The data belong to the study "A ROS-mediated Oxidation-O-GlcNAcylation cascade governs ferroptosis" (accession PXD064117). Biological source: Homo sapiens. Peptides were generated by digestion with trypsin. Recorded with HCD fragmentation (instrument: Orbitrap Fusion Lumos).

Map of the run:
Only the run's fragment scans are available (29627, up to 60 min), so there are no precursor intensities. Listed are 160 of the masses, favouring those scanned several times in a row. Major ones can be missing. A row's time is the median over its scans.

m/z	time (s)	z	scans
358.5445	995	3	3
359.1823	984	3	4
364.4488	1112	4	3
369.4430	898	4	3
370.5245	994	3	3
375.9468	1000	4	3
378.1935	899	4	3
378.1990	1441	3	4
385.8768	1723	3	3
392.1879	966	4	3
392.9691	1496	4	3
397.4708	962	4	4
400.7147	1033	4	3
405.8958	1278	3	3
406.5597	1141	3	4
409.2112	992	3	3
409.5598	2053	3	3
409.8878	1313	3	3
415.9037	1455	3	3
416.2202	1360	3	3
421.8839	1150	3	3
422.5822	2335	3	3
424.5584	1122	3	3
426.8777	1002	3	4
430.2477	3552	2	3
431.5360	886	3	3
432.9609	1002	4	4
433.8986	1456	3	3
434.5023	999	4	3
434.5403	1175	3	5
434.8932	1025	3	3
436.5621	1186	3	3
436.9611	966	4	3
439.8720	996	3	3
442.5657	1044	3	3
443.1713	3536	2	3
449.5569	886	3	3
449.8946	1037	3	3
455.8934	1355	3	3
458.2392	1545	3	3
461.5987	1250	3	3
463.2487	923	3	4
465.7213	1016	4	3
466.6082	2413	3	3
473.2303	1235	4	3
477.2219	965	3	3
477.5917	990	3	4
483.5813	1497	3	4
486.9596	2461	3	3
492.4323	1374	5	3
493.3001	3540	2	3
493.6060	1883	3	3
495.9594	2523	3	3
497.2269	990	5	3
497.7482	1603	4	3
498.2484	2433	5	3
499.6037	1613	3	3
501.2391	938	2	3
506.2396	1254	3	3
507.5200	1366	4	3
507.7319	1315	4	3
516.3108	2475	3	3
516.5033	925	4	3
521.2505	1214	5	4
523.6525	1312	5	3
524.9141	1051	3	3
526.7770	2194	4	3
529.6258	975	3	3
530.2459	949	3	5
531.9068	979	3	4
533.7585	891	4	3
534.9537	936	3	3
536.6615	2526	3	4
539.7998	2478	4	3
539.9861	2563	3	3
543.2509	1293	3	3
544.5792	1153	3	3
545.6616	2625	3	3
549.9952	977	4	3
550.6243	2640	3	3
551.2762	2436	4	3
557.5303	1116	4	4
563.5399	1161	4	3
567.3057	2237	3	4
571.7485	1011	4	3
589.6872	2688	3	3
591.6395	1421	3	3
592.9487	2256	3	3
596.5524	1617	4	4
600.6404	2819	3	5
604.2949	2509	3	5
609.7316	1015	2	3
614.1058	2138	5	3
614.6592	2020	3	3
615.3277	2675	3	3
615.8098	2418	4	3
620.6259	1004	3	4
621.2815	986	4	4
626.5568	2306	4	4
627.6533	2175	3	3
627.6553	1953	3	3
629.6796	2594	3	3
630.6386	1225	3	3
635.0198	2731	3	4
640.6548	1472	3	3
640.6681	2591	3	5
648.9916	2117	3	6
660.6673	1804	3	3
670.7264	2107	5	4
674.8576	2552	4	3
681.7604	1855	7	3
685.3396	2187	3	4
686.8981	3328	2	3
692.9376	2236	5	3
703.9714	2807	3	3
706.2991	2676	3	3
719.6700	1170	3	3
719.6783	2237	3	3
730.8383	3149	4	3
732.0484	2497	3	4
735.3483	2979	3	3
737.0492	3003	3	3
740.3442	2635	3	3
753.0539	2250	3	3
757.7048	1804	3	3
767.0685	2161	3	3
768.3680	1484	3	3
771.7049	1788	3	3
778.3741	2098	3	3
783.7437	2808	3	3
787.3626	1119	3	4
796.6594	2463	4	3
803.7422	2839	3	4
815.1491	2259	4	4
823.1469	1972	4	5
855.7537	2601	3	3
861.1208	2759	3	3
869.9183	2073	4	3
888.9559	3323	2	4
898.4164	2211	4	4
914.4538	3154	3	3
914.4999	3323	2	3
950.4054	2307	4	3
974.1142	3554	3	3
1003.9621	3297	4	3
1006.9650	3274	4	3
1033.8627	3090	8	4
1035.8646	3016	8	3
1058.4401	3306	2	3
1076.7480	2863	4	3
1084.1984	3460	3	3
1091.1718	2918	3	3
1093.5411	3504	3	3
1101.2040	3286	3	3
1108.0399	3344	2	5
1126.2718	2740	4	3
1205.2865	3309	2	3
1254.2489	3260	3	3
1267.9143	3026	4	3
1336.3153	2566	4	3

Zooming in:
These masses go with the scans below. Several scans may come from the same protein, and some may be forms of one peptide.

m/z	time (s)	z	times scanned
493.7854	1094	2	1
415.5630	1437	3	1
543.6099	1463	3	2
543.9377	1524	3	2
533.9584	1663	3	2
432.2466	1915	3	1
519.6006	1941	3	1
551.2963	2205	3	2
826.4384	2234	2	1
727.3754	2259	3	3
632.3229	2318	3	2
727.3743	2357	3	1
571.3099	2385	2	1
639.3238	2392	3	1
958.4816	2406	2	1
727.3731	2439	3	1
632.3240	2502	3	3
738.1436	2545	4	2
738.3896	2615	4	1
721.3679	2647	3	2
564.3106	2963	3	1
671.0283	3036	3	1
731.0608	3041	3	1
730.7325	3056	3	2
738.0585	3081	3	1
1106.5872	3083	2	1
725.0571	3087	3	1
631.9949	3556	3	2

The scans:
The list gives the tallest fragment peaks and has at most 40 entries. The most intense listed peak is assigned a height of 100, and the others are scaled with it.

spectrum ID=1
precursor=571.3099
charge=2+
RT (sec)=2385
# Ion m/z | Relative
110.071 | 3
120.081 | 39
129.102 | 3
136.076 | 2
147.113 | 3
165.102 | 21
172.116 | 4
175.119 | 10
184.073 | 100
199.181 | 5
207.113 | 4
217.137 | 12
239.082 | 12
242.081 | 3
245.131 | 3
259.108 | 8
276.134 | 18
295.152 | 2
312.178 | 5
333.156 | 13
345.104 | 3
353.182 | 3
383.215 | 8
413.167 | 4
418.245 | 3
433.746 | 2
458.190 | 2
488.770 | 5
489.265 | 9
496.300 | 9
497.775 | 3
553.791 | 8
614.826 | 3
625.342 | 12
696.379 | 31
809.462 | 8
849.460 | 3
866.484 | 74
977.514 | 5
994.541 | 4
Interpreted peaks:
mz,ion
175.12,y1 +R
312.18,y2 +H
383.22,y3 +A
496.30,y4 +L
625.34,y5 +E
696.38,y6 +A
809.46,y7 +L
866.48,y8 +G
433.75,y8²⁺
994.54,y9 +Q
497.78,y9²⁺
276.13,b2 +FQ
333.16,b3 +G
295.15,y2-NH3
849.46,y8-NH3
977.51,y9-NH3
488.77,y9-H2O²⁺
489.27,y9-NH3²⁺
259.11,b2-NH3
110.07,imm. H
120.08,imm. F
Matches: {"FQGLAELAHR": "firm"}

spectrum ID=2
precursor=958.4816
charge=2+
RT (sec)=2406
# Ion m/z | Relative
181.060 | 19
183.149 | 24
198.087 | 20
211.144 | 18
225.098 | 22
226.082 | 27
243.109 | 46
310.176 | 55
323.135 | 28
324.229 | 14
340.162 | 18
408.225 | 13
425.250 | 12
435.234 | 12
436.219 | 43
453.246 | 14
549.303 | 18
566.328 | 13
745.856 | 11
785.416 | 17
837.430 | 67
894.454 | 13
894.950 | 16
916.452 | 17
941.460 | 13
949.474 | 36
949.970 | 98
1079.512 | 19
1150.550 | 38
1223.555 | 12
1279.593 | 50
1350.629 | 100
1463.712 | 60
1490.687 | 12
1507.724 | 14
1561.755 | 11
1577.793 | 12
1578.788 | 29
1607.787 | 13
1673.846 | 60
Interpreted peaks: no ion series assigned
Matches: unassigned

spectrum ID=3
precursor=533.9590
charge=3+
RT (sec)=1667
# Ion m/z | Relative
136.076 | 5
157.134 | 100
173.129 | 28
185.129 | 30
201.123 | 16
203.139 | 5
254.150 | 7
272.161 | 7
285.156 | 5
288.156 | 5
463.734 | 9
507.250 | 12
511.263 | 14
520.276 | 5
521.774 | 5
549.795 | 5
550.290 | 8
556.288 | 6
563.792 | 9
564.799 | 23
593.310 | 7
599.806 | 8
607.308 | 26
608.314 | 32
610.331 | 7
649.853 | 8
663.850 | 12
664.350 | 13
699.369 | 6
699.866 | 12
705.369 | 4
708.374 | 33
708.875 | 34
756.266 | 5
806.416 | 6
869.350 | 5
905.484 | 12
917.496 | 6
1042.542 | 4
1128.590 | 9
Interpreted peaks:
mz,ion
203.14,y2 +LA
511.26,y5 +HGN
610.33,y6 +V
917.50,y9 +HAV
1128.59,y11 +PN
564.80,y11²⁺
608.31,y12²⁺ +S
708.37,y14²⁺ +SL
185.13,b2 +AL
272.16,b3 +S
699.37,b14²⁺
593.31,y6-NH3
556.29,y11-NH3²⁺
599.81,y12-NH3²⁺
699.87,y14-NH3²⁺
254.15,b3-H2O
157.13,a2
173.13,internal-LS-CO
201.12,internal-LS
285.16,internal-GNL
288.16,internal-SLS
708.88,y14²⁺ isotope
Matches: {"ALSLSPNHAVVHGNLA": "firm"}

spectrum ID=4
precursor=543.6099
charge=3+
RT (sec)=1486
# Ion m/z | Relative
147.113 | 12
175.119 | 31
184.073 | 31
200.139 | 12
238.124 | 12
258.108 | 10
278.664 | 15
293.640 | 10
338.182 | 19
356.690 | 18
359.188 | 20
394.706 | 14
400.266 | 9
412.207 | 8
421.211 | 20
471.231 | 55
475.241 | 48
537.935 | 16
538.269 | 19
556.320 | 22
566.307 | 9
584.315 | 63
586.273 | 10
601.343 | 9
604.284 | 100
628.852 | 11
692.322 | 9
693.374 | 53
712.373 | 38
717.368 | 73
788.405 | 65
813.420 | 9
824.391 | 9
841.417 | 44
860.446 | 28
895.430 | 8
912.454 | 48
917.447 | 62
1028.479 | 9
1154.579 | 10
Interpreted peaks:
mz,ion
175.12,y1 +R
338.18,y2 +Y
475.24,y3 +H
238.12,y3²⁺
604.28,y4 +E
717.37,y5 +I
359.19,y5²⁺
788.41,y6 +A
394.71,y6²⁺
917.45,y7 +E
471.23,b4
584.32,b5 +L
712.37,b6 +Q
356.69,b6²⁺
841.42,b7 +E
421.21,b7²⁺
912.45,b8 +A
1154.58,b10 +IE
586.27,y4-H2O
293.64,y4-H2O²⁺
1028.48,y8-NH3
566.31,b5-H2O
824.39,b7-NH3
412.21,b7-H2O²⁺
895.43,b8-NH3
556.32,a5
813.42,a7
537.94,prec-NH3³⁺
258.11,internal-QE
538.27,prec-NH3³⁺ isotope
Matches: {"ERGQLQEAIEHYR": "firm"}

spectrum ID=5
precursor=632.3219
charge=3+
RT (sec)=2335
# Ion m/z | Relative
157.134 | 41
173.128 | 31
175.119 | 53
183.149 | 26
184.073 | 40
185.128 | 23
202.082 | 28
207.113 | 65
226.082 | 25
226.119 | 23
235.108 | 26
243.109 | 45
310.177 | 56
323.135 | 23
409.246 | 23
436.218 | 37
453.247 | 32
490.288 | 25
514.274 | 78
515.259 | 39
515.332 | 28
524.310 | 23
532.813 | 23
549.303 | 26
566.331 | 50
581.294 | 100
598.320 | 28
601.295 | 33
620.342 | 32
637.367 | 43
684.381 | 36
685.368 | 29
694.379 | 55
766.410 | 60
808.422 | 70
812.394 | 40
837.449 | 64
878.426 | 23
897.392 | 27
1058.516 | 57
Interpreted peaks:
mz,ion
310.18,y2 +YK
409.25,y3 +V
581.29,y5 +GN[Deamidated]
694.38,y6 +L
808.42,y7 +N
1058.52,y9 +YS
243.11,b2 +QN
453.25,b4 +PL
566.33,b5 +L
637.37,b6 +A
766.41,b7 +E
837.45,b8 +A
878.43,y8-NH3
226.08,b2-NH3
323.14,b3-NH3
436.22,b4-NH3
549.30,b5-NH3
620.34,b6-NH3
157.13,internal-LA-CO
184.07,internal-SN-H2O
185.13,internal-LA
202.08,internal-SN
207.11,internal-AY-CO
235.11,internal-AY
524.31,internal-PLLAE
Matches: {"QNPLLAEAYSNLGN[Deamidated]VYK": "firm"}

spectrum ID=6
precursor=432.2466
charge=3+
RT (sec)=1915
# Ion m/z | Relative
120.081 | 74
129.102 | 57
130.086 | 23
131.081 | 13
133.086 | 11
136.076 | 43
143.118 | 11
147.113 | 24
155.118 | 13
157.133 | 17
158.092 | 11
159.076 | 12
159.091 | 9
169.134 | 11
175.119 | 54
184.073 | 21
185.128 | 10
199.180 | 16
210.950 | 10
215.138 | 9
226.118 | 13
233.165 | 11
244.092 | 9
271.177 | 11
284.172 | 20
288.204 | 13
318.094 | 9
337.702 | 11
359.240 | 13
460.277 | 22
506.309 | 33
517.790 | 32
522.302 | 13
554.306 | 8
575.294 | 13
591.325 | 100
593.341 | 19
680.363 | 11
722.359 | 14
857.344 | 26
Interpreted peaks:
mz,ion
175.12,y1 +R
288.20,y2 +L
522.30,y4 +AY
593.34,y5 +A
460.28,y8²⁺ +RAV
517.79,y9²⁺ +D
591.33,y10²⁺ +F
158.09,y1-NH3
271.18,y2-NH3
233.17,a2
120.08,imm. F
136.08,imm. Y
Matches: {"IFDRAVAAYLR": "firm"}

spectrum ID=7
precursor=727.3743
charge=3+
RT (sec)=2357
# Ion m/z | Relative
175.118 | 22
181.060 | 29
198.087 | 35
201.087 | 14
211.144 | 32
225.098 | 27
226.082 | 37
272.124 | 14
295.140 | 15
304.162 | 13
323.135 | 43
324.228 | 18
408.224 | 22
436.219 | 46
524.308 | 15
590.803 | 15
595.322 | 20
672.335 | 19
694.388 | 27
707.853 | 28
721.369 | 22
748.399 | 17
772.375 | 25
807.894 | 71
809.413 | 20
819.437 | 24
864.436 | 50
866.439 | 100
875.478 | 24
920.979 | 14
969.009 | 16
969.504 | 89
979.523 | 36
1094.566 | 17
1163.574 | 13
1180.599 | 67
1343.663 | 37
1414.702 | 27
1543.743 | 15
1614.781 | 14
Relative to scan 5, this peptide measures about 285.16 Da heavier. Moved by the same mass: scan 5's y2 to 595.32 (y4 here), y3 to 694.39 (y5 here), y5 to 866.44 (y7 here), y6 to 979.52 (y8 here), y9 to 1343.66 (y11 here).
Interpreted peaks:
mz,ion
175.12,y1 +R
304.16,y2 +E
595.32,y4 +YK
694.39,y5 +V
809.41,y6 +N[Deamidated]
866.44,y7 +G
979.52,y8 +L
1180.60,y10 +SN
590.80,y10²⁺
1343.66,y11 +Y
672.34,y11²⁺
1414.70,y12 +A
707.85,y12²⁺
1543.74,y13 +E
772.38,y13²⁺
1614.78,y14 +A
807.89,y14²⁺
864.44,y15²⁺ +L
920.98,y16²⁺ +L
969.50,y17²⁺ +P
1163.57,y10-NH3
225.10,b2-H2O
226.08,b2-NH3
323.14,b3-NH3
436.22,b4-NH3
748.40,b7-H2O
819.44,b8-H2O
721.37,prec-H2O³⁺
201.09,internal-AE
211.14,internal-PL
272.12,internal-AEA
324.23,internal-PLL
524.31,internal-PLLAE
Matches: {"QNPLLAEAYSNLGN[Deamidated]VYKER": "firm"}

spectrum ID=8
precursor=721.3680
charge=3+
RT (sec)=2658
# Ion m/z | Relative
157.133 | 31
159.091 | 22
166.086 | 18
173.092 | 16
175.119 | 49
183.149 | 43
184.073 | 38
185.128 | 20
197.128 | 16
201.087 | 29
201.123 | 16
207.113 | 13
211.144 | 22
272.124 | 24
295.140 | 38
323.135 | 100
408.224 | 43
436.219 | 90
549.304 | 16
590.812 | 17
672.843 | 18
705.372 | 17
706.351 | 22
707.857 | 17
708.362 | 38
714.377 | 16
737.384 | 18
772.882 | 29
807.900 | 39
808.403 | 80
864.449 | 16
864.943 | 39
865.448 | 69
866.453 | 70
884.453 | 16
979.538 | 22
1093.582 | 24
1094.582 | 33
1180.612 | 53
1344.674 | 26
Interpreted peaks:
mz,ion
175.12,y1 +R
865.45,y7
323.14,b3 +[Gln->pyro-Glu]-QNP
436.22,b4 +L
549.30,b5 +L
295.14,a3
408.22,a4
272.12,internal-AEA
866.45,y7 isotope
Matches: {"[Gln->pyro-Glu]-QNPLLAEAYSNLGNVYKER": "good"}

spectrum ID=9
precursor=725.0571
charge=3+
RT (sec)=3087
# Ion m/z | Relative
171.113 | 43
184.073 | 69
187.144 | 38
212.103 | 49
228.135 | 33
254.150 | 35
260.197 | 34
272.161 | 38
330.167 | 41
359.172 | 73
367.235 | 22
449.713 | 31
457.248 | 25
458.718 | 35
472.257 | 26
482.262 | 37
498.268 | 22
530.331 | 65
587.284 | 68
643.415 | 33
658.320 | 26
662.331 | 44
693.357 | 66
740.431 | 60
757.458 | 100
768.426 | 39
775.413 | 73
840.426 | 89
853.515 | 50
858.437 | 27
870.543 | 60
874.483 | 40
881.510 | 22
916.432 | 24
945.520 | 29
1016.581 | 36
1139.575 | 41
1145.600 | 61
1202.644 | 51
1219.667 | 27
Interpreted peaks: no ion series assigned
Matches: no reliable match

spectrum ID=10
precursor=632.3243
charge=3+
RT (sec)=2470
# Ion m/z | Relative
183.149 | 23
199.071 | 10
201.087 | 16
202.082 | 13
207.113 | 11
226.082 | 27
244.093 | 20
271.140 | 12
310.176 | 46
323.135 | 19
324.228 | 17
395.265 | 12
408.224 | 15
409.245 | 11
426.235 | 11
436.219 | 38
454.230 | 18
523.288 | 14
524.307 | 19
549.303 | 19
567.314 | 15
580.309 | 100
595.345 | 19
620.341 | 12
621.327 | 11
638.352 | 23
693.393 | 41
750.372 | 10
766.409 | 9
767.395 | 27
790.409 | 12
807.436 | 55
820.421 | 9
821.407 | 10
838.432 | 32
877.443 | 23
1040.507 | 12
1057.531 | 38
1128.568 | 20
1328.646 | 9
Interpreted peaks:
mz,ion
310.18,y2 +YK
409.25,y3 +V
523.29,y4 +N
580.31,y5 +G
693.39,y6 +L
807.44,y7 +N
1057.53,y9 +YS
1128.57,y10 +A
1328.65,y12 +AE
244.09,b2 +QN[Deamidated]
454.23,b4 +PL
567.31,b5 +L
638.35,b6 +A
767.40,b7 +E
838.43,b8 +A
790.41,y7-NH3
877.44,y8-NH3
1040.51,y9-NH3
226.08,b2-H2O
323.14,b3-H2O
436.22,b4-H2O
549.30,b5-H2O
620.34,b6-H2O
621.33,b6-NH3
750.37,b7-NH3
820.42,b8-H2O
821.41,b8-NH3
426.24,a4
201.09,internal-AE
202.08,internal-SN
271.14,internal-GNV
324.23,internal-PLL
395.27,internal-PLLA
524.31,internal-PLLAE
595.35,internal-PLLAEA
Matches: {"QN[Deamidated]PLLAEAYSNLGNVYK": "fair", "Q[Deamidated]NPLLAEAYSNLGNVYK": "speculative"}
The doubt is over which residue is modified.

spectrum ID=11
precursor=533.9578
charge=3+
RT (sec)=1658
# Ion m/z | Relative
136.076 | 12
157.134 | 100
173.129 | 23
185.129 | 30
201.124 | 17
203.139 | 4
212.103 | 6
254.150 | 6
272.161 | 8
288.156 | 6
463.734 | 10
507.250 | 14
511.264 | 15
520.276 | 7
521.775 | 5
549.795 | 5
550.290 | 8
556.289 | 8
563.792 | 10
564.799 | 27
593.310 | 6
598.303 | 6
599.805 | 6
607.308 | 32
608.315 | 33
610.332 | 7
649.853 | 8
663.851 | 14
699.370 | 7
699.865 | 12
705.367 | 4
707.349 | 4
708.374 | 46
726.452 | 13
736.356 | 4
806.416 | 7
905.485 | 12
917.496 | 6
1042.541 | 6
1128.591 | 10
Same precursor as scan 3 and at about the same time. The peaks in common include scan 3's y2, y5, y6, y9, y11, y11²⁺, y12²⁺ and y14²⁺.
Interpreted peaks:
mz,ion
203.14,y2 +LA
511.26,y5 +HGN
610.33,y6 +V
917.50,y9 +HAV
1128.59,y11 +PN
564.80,y11²⁺
608.32,y12²⁺ +S
708.37,y14²⁺ +SL
185.13,b2 +AL
272.16,b3 +S
699.37,b14²⁺
593.31,y6-NH3
556.29,y11-NH3²⁺
599.81,y12-NH3²⁺
699.87,y14-NH3²⁺
254.15,b3-H2O
157.13,a2
173.13,internal-LS-CO
201.12,internal-LS
212.10,internal-PN
288.16,internal-SLS
Matches: {"ALSLSPNHAVVHGNLA": "firm"}

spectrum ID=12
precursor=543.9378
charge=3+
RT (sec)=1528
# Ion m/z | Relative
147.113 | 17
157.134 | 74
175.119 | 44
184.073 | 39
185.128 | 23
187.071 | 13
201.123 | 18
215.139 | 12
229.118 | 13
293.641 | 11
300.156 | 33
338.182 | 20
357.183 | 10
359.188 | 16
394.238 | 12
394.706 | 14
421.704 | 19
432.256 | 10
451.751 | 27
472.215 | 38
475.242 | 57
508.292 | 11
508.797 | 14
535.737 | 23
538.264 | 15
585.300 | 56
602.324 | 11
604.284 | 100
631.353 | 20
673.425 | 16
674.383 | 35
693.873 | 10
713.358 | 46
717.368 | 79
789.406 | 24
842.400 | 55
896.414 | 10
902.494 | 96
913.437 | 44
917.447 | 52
Relative to scan 4, the neutral mass is about 0.98 Da heavier. Shared peaks include scan 4's y1, y2, y3, y4, y5, y5²⁺, y6²⁺ and y7. Shifted by that mass, divided by the ion's charge: scan 4's b4 to 472.22, b5 to 585.30, b6 to 713.36, b6²⁺ to 357.18, b7 to 842.40.
Interpreted peaks:
mz,ion
175.12,y1 +R
338.18,y2 +Y
475.24,y3 +H
604.28,y4 +E
717.37,y5 +I
359.19,y5²⁺
394.71,y6²⁺ +A
917.45,y7 +E
472.22,b4
585.30,b5 +L
713.36,b6 +Q
357.18,b6²⁺
842.40,b7 +E
421.70,b7²⁺
913.44,b8 +A
293.64,y4-H2O²⁺
896.41,b8-NH3
538.26,prec-NH3³⁺
157.13,internal-AI-CO
185.13,internal-AI
187.07,internal-GQ[Deamidated]
300.16,internal-GQ[Deamidated]L
Matches: {"ERGQ[Deamidated]LQEAIEHYR": "good"}

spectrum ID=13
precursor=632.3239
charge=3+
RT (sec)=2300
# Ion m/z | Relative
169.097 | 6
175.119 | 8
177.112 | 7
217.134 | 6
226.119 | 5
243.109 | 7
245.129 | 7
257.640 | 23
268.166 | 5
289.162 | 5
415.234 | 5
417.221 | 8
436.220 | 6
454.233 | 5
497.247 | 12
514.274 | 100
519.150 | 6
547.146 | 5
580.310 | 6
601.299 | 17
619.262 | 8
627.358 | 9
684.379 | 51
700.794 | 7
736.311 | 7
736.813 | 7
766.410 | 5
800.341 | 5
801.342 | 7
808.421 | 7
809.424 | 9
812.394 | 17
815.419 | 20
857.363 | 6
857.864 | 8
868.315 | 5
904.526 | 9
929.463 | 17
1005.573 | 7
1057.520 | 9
Interpreted peaks:
mz,ion
580.31,y5
808.42,y7 +N[Deamidated]L
243.11,b2 +QN
766.41,b7
436.22,b4-NH3
Matches: {"QNPLLAEAYSN[Deamidated]LGNVYK": "tentative"}

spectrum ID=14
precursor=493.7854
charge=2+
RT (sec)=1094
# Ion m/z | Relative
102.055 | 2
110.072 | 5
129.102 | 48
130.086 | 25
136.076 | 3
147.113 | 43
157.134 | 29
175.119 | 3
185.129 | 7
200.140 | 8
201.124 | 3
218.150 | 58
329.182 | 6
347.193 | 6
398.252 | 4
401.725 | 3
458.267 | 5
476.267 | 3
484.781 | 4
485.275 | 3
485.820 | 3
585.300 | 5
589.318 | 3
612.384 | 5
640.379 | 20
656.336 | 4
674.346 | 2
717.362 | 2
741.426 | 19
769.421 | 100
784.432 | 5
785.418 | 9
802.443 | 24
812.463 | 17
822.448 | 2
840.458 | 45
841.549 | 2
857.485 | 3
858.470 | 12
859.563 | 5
Interpreted peaks:
mz,ion
147.11,y1 +K
218.15,y2 +A
347.19,y3 +E
589.32,y5 +LE
802.44,y7 +GR
401.73,y7²⁺
458.27,y8²⁺ +L
185.13,b2 +AL
398.25,b4 +GR
640.38,b6 +LE
769.42,b7 +E
840.46,b8 +A
129.10,y1-H2O
130.09,y1-NH3
200.14,y2-H2O
201.12,y2-NH3
329.18,y3-H2O
784.43,y7-H2O
785.42,y7-NH3
822.45,b8-H2O
157.13,a2
612.38,a6
741.43,a7
812.46,a8
484.78,prec-H2O²⁺
485.28,prec-NH3²⁺
102.06,imm. E
Matches: {"ALGRLEEAK": "firm"}

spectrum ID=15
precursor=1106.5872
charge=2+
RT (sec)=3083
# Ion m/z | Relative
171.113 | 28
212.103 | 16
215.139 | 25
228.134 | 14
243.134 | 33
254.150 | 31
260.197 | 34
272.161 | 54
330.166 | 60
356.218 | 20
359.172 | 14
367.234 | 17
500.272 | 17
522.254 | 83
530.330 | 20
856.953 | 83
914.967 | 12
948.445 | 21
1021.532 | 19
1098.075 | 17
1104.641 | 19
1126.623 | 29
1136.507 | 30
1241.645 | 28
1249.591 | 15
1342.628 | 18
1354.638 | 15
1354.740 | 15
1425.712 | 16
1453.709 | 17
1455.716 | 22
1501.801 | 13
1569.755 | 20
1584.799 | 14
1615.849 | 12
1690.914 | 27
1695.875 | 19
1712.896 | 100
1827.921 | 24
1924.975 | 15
Interpreted peaks:
mz,ion
260.20,y2 +LK
530.33,y5 +GNV
1104.64,y10
1241.65,y11 +D[Cation:Na]
1354.74,y12 +L
1501.80,y13 +F
1615.85,y14 +N
1712.90,y15 +P
856.95,y15²⁺
1827.92,y16 +D
1021.53,y18²⁺ +TL
171.11,b2 +AV
272.16,b3 +T
500.27,b5 +LD
1342.63,b12
1455.72,b13 +I
1569.76,b14 +N
1695.88,y15-NH3
254.15,b3-H2O
367.23,b4-H2O
1098.08,prec-NH3²⁺
212.10,internal-PN
215.14,internal-TL
228.13,internal-IN
330.17,internal-TLD
359.17,internal-PNF
Matches: {"AVTLDPNFLDAYINLGNVLK + a sodium ion in place of a proton (+21.982 Da) (site open)": "good"}

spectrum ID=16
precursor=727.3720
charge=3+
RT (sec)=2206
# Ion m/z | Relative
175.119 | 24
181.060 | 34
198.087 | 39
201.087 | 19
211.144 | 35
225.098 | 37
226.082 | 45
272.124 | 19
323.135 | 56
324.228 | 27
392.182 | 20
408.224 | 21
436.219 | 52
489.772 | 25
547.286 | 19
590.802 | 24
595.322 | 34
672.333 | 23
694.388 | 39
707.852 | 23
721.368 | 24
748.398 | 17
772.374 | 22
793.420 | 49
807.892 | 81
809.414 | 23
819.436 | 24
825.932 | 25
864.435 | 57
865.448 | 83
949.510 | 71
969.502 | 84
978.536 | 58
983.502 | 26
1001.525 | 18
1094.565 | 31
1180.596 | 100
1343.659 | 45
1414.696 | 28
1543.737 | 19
Same precursor as scan 7, but 3 min earlier. A modification may sit on another residue here, which would move the fragments between the two sites. Shared peaks include that scan's y11²⁺, y12, y12²⁺, y13, y13²⁺, y14²⁺, y15²⁺ and y17²⁺.
Interpreted peaks:
mz,ion
175.12,y1 +R
595.32,y4 +YKE
694.39,y5 +V
865.45,y7 +GN
978.54,y8 +L
489.77,y8²⁺
547.29,y9²⁺ +N[Deamidated]
1180.60,y10 +S
590.80,y10²⁺
1343.66,y11 +Y
672.33,y11²⁺
1414.70,y12 +A
707.85,y12²⁺
1543.74,y13 +E
772.37,y13²⁺
807.89,y14²⁺ +A
864.44,y15²⁺ +L
969.50,y17²⁺ +PL
225.10,b2-H2O
226.08,b2-NH3
323.14,b3-NH3
436.22,b4-NH3
748.40,b7-H2O
819.44,b8-H2O
721.37,prec-H2O³⁺
201.09,internal-AE
211.14,internal-PL
272.12,internal-AEA
324.23,internal-PLL
Matches: {"QNPLLAEAYSN[Deamidated]LGNVYKER": "firm"}

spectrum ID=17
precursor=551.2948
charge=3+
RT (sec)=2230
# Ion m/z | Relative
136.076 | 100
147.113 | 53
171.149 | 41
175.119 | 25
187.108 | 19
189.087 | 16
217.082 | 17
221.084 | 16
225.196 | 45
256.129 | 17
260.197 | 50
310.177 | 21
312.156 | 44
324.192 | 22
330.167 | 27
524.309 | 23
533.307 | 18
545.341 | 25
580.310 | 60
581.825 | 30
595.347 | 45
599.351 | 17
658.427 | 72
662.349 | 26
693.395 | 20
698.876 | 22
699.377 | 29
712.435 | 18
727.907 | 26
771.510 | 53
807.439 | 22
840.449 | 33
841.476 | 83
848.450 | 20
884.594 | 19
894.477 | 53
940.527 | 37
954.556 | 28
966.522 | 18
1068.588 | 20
Interpreted peaks:
mz,ion
147.11,y1 +K
310.18,y2 +Y
580.31,y5 +GNV
693.40,y6 +L
807.44,y7 +N
894.48,y8 +S
524.31,b5
595.35,b6 +A
136.08,imm. Y
Matches: {"PLLAEAYSNLGNVYK": "firm"}

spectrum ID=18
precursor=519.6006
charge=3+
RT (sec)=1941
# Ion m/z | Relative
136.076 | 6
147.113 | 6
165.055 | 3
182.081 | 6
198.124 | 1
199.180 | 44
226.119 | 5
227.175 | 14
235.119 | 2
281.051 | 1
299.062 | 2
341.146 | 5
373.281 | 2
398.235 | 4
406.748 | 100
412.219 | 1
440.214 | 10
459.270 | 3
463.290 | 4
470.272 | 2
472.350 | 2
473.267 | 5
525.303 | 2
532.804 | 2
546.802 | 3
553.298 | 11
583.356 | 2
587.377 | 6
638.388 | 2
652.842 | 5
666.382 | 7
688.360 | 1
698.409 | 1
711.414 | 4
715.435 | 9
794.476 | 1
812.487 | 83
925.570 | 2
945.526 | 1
Interpreted peaks:
mz,ion
182.08,y1 +Y
470.27,b4
583.36,b5 +L
711.41,b6 +Q
945.53,b8 +PH
473.27,b8²⁺
546.80,b9²⁺ +F
652.84,b11²⁺ +PD
688.36,b12²⁺ +A
136.08,imm. Y
Matches: {"RAIELQPHFPDAY": "good"}

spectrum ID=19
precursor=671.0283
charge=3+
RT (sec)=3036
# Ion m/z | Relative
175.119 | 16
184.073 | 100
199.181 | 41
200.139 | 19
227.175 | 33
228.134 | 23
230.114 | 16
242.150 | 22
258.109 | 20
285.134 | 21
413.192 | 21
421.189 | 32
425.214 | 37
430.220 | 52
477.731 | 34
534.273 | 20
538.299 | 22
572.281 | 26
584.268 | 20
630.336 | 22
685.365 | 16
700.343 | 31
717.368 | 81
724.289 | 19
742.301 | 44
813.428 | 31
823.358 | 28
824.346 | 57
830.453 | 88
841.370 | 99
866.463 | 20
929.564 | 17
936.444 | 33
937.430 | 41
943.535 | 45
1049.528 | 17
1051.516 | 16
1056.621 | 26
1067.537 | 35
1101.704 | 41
Interpreted peaks:
mz,ion
258.11,b2 +QE
742.30,b7
841.37,b8 +V
1067.54,b10 +LL
413.19,y3-H2O
700.34,y6-H2O
813.43,y7-H2O
724.29,b7-H2O
823.36,b8-H2O
824.35,b8-NH3
936.44,b9-H2O
937.43,b9-NH3
1049.53,b10-H2O
230.11,a2
425.21,internal-SSIH
584.27,internal-PDNTGV
Matches: {"QEPDNTGVLLLLSSIHFQ": "tentative"}

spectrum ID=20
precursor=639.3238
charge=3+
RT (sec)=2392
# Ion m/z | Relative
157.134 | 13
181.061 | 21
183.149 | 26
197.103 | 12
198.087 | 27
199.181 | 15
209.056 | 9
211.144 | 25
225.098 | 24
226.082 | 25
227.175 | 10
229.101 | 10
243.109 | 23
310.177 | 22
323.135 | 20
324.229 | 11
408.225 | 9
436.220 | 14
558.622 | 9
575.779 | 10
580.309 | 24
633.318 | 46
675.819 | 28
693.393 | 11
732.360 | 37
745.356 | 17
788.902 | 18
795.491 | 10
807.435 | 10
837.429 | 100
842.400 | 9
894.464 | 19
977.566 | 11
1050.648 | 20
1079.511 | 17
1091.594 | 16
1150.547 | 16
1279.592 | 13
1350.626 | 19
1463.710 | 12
Interpreted peaks: no ion series assigned
Matches: unknown

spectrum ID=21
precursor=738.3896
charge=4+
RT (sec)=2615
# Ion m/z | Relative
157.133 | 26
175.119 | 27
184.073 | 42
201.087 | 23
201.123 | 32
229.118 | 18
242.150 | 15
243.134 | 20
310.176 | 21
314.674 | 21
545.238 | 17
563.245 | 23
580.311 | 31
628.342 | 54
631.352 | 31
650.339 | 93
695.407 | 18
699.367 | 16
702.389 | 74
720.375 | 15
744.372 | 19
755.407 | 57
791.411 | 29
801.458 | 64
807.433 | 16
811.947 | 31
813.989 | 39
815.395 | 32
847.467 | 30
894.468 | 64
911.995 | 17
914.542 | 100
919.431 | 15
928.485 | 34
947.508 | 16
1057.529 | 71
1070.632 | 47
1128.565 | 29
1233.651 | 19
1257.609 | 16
Against scan 17, the neutral mass is about 1298.67 Da heavier. Shared peaks include scan 17's y2, y5, y7 and y8.
Interpreted peaks:
mz,ion
310.18,y2 +YK
580.31,y5 +GNV
807.43,y7 +NL
894.47,y8 +S
1057.53,y9 +Y
1128.57,y10 +A
1257.61,y11 +E
744.37,b7
815.40,b8 +A
928.49,b9 +I
650.34,b12²⁺ +KQN[Deamidated]
755.41,b14²⁺ +PL
811.95,b15²⁺ +L
847.47,b16²⁺ +A
912.00,b17²⁺ +E
947.51,b18²⁺ +A
201.09,internal-AE
Matches: {"SAHFSTLAIKQN[Deamidated]PLLAEAYSNLGNVYK": "fair", "SAHFSTLAIKQ[Deamidated]NPLLAEAYSNLGNVYK": "speculative"}
The doubt is over which residue is modified.

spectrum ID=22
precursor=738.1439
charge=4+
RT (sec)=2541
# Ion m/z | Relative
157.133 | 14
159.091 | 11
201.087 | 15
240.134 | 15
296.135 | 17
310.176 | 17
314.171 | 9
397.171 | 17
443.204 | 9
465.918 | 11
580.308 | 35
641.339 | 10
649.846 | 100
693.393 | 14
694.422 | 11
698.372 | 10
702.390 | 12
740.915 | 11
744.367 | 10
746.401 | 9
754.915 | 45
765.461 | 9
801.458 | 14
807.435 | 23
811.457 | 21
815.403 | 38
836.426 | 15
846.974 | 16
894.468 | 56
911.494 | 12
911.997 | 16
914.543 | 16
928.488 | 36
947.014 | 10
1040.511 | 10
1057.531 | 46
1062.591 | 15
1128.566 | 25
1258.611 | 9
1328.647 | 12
Against scan 17, this peptide measures about 1297.68 Da heavier. Recurring here: scan 17's y2, y5, y6, y7 and y8.
Interpreted peaks:
mz,ion
310.18,y2 +YK
580.31,y5 +GNV
693.39,y6 +L
807.44,y7 +N
894.47,y8 +S
1057.53,y9 +Y
1128.57,y10 +A
1328.65,y12 +AE
296.14,b3 +SAH
443.20,b4 +F
744.37,b7 +STL
815.40,b8 +A
928.49,b9 +I
649.85,b12²⁺ +KQN
698.37,b13²⁺ +P
465.92,b13³⁺
754.92,b14²⁺ +L
811.46,b15²⁺ +L
846.97,b16²⁺ +A
911.49,b17²⁺ +E
947.01,b18²⁺ +A
1040.51,y9-NH3
746.40,b14-NH3²⁺
201.09,internal-AE
314.17,internal-LAE
912.00,b17²⁺ isotope
Matches: {"SAHFSTLAIKQNPLLAEAYSNLGNVYK": "firm"}

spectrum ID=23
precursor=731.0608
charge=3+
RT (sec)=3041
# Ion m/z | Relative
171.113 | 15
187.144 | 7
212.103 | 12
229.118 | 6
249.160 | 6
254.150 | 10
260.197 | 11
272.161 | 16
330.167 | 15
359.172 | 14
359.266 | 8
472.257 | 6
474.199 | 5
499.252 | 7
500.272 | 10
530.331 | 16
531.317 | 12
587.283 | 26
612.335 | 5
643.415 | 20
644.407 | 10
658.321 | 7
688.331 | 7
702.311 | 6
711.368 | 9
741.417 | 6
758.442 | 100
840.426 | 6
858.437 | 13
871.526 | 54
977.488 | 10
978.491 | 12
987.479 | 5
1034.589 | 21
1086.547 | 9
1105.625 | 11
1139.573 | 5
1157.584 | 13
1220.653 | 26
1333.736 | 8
Relative to scan 15, this peptide measures about 21.00 Da lighter. Recurring here: that scan's b2, b3, b5, y2 and y5. Moved by the same mass: scan 15's y11 to 1220.65, y12 to 1333.74.
Interpreted peaks:
mz,ion
260.20,y2 +LK
359.27,y3 +V
530.33,y5 +GN
643.42,y6 +L
758.44,y7 +N[Deamidated]
871.53,y8 +I
1034.59,y9 +Y
1105.63,y10 +A
1220.65,y11 +D
1333.74,y12 +L
171.11,b2 +AV
272.16,b3 +T
500.27,b5 +LD
711.37,b7 +PN
858.44,b8 +F
1086.55,b10 +LD
1157.58,b11 +A
741.42,y7-NH3
254.15,b3-H2O
840.43,b8-H2O
1139.57,b11-H2O
212.10,internal-PN
229.12,internal-LD
330.17,internal-TLD
359.17,internal-PNF
472.26,internal-PNFL
474.20,internal-DPNF
587.28,internal-PNFLD
658.32,internal-PNFLDA
Matches: {"AVTLDPNFLDAYIN[Deamidated]LGNVLK": "fair", "AVTLDPNFLDAYINLGN[Deamidated]VLK": "speculative"}
The doubt is over which residue is modified.

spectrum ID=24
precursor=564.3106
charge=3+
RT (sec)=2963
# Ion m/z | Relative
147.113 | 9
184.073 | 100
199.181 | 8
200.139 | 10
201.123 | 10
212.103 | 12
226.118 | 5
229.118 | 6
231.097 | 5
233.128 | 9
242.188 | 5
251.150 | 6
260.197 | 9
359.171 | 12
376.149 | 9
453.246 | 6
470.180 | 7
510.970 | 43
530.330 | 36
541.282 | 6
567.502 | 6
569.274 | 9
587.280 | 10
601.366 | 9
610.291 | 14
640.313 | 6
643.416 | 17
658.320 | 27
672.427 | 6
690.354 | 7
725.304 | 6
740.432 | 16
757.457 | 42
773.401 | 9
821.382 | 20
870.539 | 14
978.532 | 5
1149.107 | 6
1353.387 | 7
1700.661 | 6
Relative to scan 15, the neutral mass is about 521.25 Da lighter. Recurring here: that scan's y2 and y5. Moved by the same mass: scan 15's b12 to 821.38 (b7 here).
Interpreted peaks:
mz,ion
147.11,y1 +K
260.20,y2 +L
530.33,y5 +GNV
643.42,y6 +L
757.46,y7 +N
870.54,y8 +I
212.10,b2 +PN
359.17,b3 +F
587.28,b5 +LD
658.32,b6 +A
821.38,b7 +Y
242.19,y2-H2O
740.43,y7-NH3
569.27,b5-H2O
640.31,b6-H2O
201.12,internal-LD-CO
229.12,internal-LD
Matches: {"PNFLDAYINLGNVLK": "firm"}

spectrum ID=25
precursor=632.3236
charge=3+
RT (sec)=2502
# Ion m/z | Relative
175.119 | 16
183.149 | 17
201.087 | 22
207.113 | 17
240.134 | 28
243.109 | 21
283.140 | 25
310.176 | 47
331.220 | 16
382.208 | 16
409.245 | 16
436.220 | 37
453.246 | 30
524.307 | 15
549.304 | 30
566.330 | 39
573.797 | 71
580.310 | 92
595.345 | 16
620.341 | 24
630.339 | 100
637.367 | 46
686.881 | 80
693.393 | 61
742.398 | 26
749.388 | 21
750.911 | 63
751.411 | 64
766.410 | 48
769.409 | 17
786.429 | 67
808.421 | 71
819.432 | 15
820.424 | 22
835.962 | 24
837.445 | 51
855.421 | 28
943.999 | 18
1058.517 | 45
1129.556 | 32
Same precursor as scan 5, but 3 min later. A modification may sit on another residue here, which would move the fragments between the two sites. Recurring here: that scan's b5, b6, b7, b8, y2, y3, y7 and y9.
Interpreted peaks:
mz,ion
310.18,y2 +YK
409.25,y3 +V
580.31,y5 +GN
693.39,y6 +L
808.42,y7 +N[Deamidated]
1058.52,y9 +YS
1129.56,y10 +A
243.11,b2 +QN
453.25,b4 +PL
566.33,b5 +L
637.37,b6 +A
766.41,b7 +E
837.45,b8 +A
436.22,b4-NH3
549.30,b5-NH3
620.34,b6-NH3
749.39,b7-NH3
819.43,b8-H2O
820.42,b8-NH3
201.09,internal-AE
524.31,internal-PLLAE
595.35,internal-PLLAEA
Matches: {"QNPLLAEAYSN[Deamidated]LGNVYK": "firm"}

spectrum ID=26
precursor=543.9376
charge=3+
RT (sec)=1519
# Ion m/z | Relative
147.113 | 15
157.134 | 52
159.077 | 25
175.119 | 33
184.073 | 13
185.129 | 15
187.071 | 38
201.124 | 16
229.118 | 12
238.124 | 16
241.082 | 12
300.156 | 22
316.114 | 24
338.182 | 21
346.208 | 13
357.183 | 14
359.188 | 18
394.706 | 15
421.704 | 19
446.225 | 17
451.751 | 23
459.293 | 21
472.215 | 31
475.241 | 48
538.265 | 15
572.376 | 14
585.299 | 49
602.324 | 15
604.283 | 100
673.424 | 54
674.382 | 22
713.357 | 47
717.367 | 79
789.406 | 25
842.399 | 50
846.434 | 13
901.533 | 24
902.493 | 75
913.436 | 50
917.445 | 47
The same precursor as scan 12 and at about the same time. Shared peaks include that scan's y1, y2, y3, y4, y5, y5²⁺, y6²⁺ and y7.
Interpreted peaks:
mz,ion
175.12,y1 +R
338.18,y2 +Y
475.24,y3 +H
238.12,y3²⁺
604.28,y4 +E
717.37,y5 +I
359.19,y5²⁺
394.71,y6²⁺ +A
917.45,y7 +E
472.22,b4
585.30,b5 +L
713.36,b6 +Q
357.18,b6²⁺
842.40,b7 +E
421.70,b7²⁺
913.44,b8 +A
538.27,prec-NH3³⁺
157.13,internal-AI-CO
159.08,internal-GQ[Deamidated]-CO
185.13,internal-AI
187.07,internal-GQ[Deamidated]
300.16,internal-GQ[Deamidated]L
Matches: {"ERGQ[Deamidated]LQEAIEHYR": "good"}

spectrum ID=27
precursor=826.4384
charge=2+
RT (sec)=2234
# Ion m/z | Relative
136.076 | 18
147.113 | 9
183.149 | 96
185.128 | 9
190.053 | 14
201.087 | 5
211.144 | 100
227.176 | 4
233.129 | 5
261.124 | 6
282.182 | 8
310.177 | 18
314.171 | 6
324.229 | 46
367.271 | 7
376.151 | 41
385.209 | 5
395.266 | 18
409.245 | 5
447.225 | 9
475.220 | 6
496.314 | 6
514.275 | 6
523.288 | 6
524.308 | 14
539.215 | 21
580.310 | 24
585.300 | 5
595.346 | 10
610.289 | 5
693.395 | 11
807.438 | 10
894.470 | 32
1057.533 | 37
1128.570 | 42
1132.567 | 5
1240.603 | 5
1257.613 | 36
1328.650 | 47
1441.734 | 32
The same neutral mass as scan 17, in a different charge state and at about the same time. Shared peaks include that scan's b5, b6, y1, y2, y5, y6, y7 and y8.
Interpreted peaks:
mz,ion
147.11,y1 +K
310.18,y2 +Y
409.25,y3 +V
523.29,y4 +N
580.31,y5 +G
693.40,y6 +L
807.44,y7 +N
894.47,y8 +S
1057.53,y9 +Y
1128.57,y10 +A
1257.61,y11 +E
1328.65,y12 +A
1441.73,y13 +L
211.14,b2 +PL
324.23,b3 +L
395.27,b4 +A
524.31,b5 +E
595.35,b6 +A
183.15,a2
367.27,a4
496.31,a5
185.13,internal-LA
201.09,internal-AE
227.18,internal-LL
314.17,internal-LAE
385.21,internal-LAEA
136.08,imm. Y
Matches: {"PLLAEAYSNLGNVYK": "firm"}

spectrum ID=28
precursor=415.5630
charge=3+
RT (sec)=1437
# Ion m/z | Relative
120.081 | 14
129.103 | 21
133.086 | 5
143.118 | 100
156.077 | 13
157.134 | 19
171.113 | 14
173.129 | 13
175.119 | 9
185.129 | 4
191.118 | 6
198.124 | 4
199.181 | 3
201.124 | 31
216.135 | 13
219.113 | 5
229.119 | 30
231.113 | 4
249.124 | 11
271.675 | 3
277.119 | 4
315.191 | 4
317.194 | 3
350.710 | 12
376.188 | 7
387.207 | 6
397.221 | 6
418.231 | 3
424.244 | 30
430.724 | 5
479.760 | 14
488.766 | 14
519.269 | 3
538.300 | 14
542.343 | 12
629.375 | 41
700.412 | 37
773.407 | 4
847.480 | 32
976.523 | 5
Against scan 11, this peptide measures about 355.18 Da lighter. Shared peaks include scan 11's b2. Moved by the same mass, divided by the ion's charge: that scan's y5 to 156.08 (y1 here), y11 to 773.41 (y7 here), y11²⁺ to 387.21 (y7²⁺ here), y12²⁺ to 430.72 (y8²⁺ here).
Interpreted peaks:
mz,ion
156.08,y1 +H
773.41,y7
387.21,y7²⁺
430.72,y8²⁺ +S
185.13,b2 +AL
157.13,a2
Matches: {"ALSLSPNHAVVH": "fair"}

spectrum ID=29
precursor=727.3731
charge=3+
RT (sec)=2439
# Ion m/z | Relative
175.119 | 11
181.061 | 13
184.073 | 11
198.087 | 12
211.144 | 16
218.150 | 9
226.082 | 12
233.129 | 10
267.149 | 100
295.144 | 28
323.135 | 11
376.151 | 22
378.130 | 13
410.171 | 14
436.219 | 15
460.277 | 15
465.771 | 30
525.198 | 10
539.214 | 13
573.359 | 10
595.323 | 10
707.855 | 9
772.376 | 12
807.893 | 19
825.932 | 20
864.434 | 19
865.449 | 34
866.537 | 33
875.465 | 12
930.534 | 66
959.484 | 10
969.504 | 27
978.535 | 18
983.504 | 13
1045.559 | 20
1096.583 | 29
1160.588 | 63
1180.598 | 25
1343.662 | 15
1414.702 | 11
The same precursor as scan 16, but 4 min later. Recurring here: scan 16's y10, y11, y12, y12²⁺, y13²⁺, y14²⁺, y15²⁺ and y17²⁺.
Interpreted peaks:
mz,ion
175.12,y1 +R
595.32,y4 +YKE
865.45,y7 +GNV
978.54,y8 +L
1180.60,y10 +SN[Deamidated]
1343.66,y11 +Y
1414.70,y12 +A
707.86,y12²⁺
772.38,y13²⁺ +E
807.89,y14²⁺ +A
864.43,y15²⁺ +L
969.50,y17²⁺ +PL
226.08,b2-NH3
323.14,b3-NH3
436.22,b4-NH3
Matches: {"QNPLLAEAYSN[Deamidated]LGNVYKER": "good"}

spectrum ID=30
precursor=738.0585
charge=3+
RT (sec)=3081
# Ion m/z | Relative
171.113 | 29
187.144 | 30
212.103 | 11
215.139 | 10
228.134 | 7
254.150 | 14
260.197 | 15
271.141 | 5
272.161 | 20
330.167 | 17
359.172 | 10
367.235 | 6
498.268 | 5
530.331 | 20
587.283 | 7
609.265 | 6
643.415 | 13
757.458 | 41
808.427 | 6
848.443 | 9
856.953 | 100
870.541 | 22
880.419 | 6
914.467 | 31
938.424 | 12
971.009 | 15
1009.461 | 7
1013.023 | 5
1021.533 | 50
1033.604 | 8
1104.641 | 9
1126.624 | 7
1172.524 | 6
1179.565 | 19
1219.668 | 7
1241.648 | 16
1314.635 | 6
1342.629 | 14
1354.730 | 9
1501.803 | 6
The same neutral mass as scan 15, at another charge and at about the same time. Shared peaks include scan 15's y2, y5, y10, y11, y12, y13, y15²⁺ and y18²⁺.
Interpreted peaks:
mz,ion
260.20,y2 +LK
530.33,y5 +GNV
643.42,y6 +L
757.46,y7 +N
870.54,y8 +I
1033.60,y9 +Y
1104.64,y10 +A
1241.65,y11 +D[Cation:Na]
1354.73,y12 +L
1501.80,y13 +F
808.43,y14²⁺ +N
856.95,y15²⁺ +P
914.47,y16²⁺ +D
971.01,y17²⁺ +L
1021.53,y18²⁺ +T
171.11,b2 +AV
272.16,b3 +T
1179.57,b11
1342.63,b12 +Y
848.44,y15-NH3²⁺
1013.02,y18-NH3²⁺
254.15,b3-H2O
367.24,b4-H2O
1314.64,a12
187.14,internal-TL-CO
212.10,internal-PN
215.14,internal-TL
228.13,internal-IN
271.14,internal-GNV
330.17,internal-TLD
359.17,internal-PNF
609.27,internal-PNFLD[Cation:Na]
Matches: {"AVTLDPNFLDAYINLGNVLK + a sodium ion in place of a proton (+21.982 Da) (site open)": "good"}

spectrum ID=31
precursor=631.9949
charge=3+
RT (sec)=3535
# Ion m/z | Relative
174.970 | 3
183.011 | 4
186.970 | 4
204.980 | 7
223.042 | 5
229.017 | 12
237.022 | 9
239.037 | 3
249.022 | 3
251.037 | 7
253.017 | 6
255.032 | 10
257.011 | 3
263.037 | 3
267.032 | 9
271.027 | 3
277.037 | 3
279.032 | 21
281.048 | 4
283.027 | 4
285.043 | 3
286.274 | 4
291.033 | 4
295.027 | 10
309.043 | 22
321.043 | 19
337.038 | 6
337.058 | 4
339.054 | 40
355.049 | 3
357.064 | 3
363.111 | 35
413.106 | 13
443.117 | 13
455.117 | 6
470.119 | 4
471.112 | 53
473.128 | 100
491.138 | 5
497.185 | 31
Interpreted peaks: no ion series assigned
Matches: {"QNPLLAEAYSNLGNVYK": "tentative"}

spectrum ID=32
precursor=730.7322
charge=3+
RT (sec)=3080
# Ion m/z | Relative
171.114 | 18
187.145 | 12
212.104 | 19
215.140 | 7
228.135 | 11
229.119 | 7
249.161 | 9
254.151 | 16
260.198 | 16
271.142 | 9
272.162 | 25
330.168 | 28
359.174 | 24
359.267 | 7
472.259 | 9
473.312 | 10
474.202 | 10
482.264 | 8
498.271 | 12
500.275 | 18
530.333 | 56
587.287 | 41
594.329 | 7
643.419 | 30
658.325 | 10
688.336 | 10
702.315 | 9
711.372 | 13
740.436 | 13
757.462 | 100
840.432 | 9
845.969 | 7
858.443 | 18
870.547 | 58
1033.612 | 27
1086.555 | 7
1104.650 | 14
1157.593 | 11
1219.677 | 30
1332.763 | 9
Relative to scan 30, the neutral mass is about 21.98 Da lighter. Recurring here: that scan's b3, y2, y5, y6, y7, y8, y9 and y10. Shifted by that mass, divided by the ion's charge: that scan's b11 to 1157.59, y11 to 1219.68, y12 to 1332.76, y15²⁺ to 845.97.
Interpreted peaks:
mz,ion
260.20,y2 +LK
359.27,y3 +V
473.31,y4 +N
530.33,y5 +G
643.42,y6 +L
757.46,y7 +N
870.55,y8 +I
1033.61,y9 +Y
1104.65,y10 +A
1219.68,y11 +D
1332.76,y12 +L
845.97,y15²⁺ +PNF
171.11,b2 +AV
272.16,b3 +T
500.28,b5 +LD
711.37,b7 +PN
858.44,b8 +F
1086.56,b10 +LD
1157.59,b11 +A
740.44,y7-NH3
254.15,b3-H2O
482.26,b5-H2O
840.43,b8-H2O
187.15,internal-TL-CO
212.10,internal-PN
215.14,internal-TL
228.14,internal-IN
229.12,internal-LD
271.14,internal-GNV
330.17,internal-TLD
359.17,internal-PNF
472.26,internal-PNFL
474.20,internal-DPNF
587.29,internal-PNFLD
658.33,internal-PNFLDA
Matches: {"AVTLDPNFLDAYINLGNVLK": "firm"}

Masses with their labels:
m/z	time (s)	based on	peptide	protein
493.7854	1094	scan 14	ALGRLEEAK	OGT
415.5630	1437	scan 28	ALSLSPNHAVVH (uncertain)	OGT, if the peptide is right
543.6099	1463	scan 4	ERGQLQEAIEHYR	OGT
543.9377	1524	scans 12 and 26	ERGQ[Deamidated]LQEAIEHYR	OGT
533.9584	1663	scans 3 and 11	ALSLSPNHAVVHGNLA	OGT
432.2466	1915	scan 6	IFDRAVAAYLR	OGT
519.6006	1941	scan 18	RAIELQPHFPDAY	OGT
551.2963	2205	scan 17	PLLAEAYSNLGNVYK	OGT
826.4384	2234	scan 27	PLLAEAYSNLGNVYK	OGT
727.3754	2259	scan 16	QNPLLAEAYSN[Deamidated]LGNVYKER	OGT
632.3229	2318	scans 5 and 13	QNPLLAEAYSNLGN[Deamidated]VYK	OGT
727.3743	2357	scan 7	QNPLLAEAYSNLGN[Deamidated]VYKER	OGT
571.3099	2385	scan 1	FQGLAELAHR	OGT
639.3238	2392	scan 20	not assigned	-
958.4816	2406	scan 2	not assigned	-
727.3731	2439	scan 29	QNPLLAEAYSN[Deamidated]LGNVYKER	OGT
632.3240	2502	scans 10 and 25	QNPLLAEAYSN[Deamidated]LGNVYK	OGT
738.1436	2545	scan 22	SAHFSTLAIKQNPLLAEAYSNLGNVYK	OGT
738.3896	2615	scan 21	SAHFSTLAIKQN[Deamidated]PLLAEAYSNLGNVYK (site uncertain)	OGT
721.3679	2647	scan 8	[Gln->pyro-Glu]-QNPLLAEAYSNLGNVYKER	OGT
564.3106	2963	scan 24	PNFLDAYINLGNVLK	OGT
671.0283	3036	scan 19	QEPDNTGVLLLLSSIHFQ (uncertain)	OGT, if the peptide is right
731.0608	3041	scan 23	AVTLDPNFLDAYIN[Deamidated]LGNVLK (site uncertain)	OGT
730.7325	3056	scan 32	AVTLDPNFLDAYINLGNVLK	OGT
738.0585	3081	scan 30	AVTLDPNFLDAYINLGNVLK plus a sodium ion in place of a proton (+21.982 Da), site not determined	OGT
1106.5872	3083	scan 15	AVTLDPNFLDAYINLGNVLK with a sodium ion in place of a proton (+21.982 Da) (unlocalised)	OGT
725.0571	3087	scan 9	not assigned	-
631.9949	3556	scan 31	QNPLLAEAYSNLGNVYK (uncertain)	OGT, if the peptide is right

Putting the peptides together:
- Scans 1, 3, 4, 5, 6, 7, 8, 10, 11, 12, 14, 15, 16, 17, 18, 21, 22, 23, 24, 25, 26, 27, 29, 30 and 32: 12 peptides of UDP-N-acetylglucosamine--peptide N-acetylglucosaminyltransferase 110 kDa subunit (OGT, O15294). These scans cover residues 21-30, 74-113, 169-177, 217-236, 240-266 and 284-296 of its 1046 residues. Scans 13, 19, 28 and 31 may belong here too.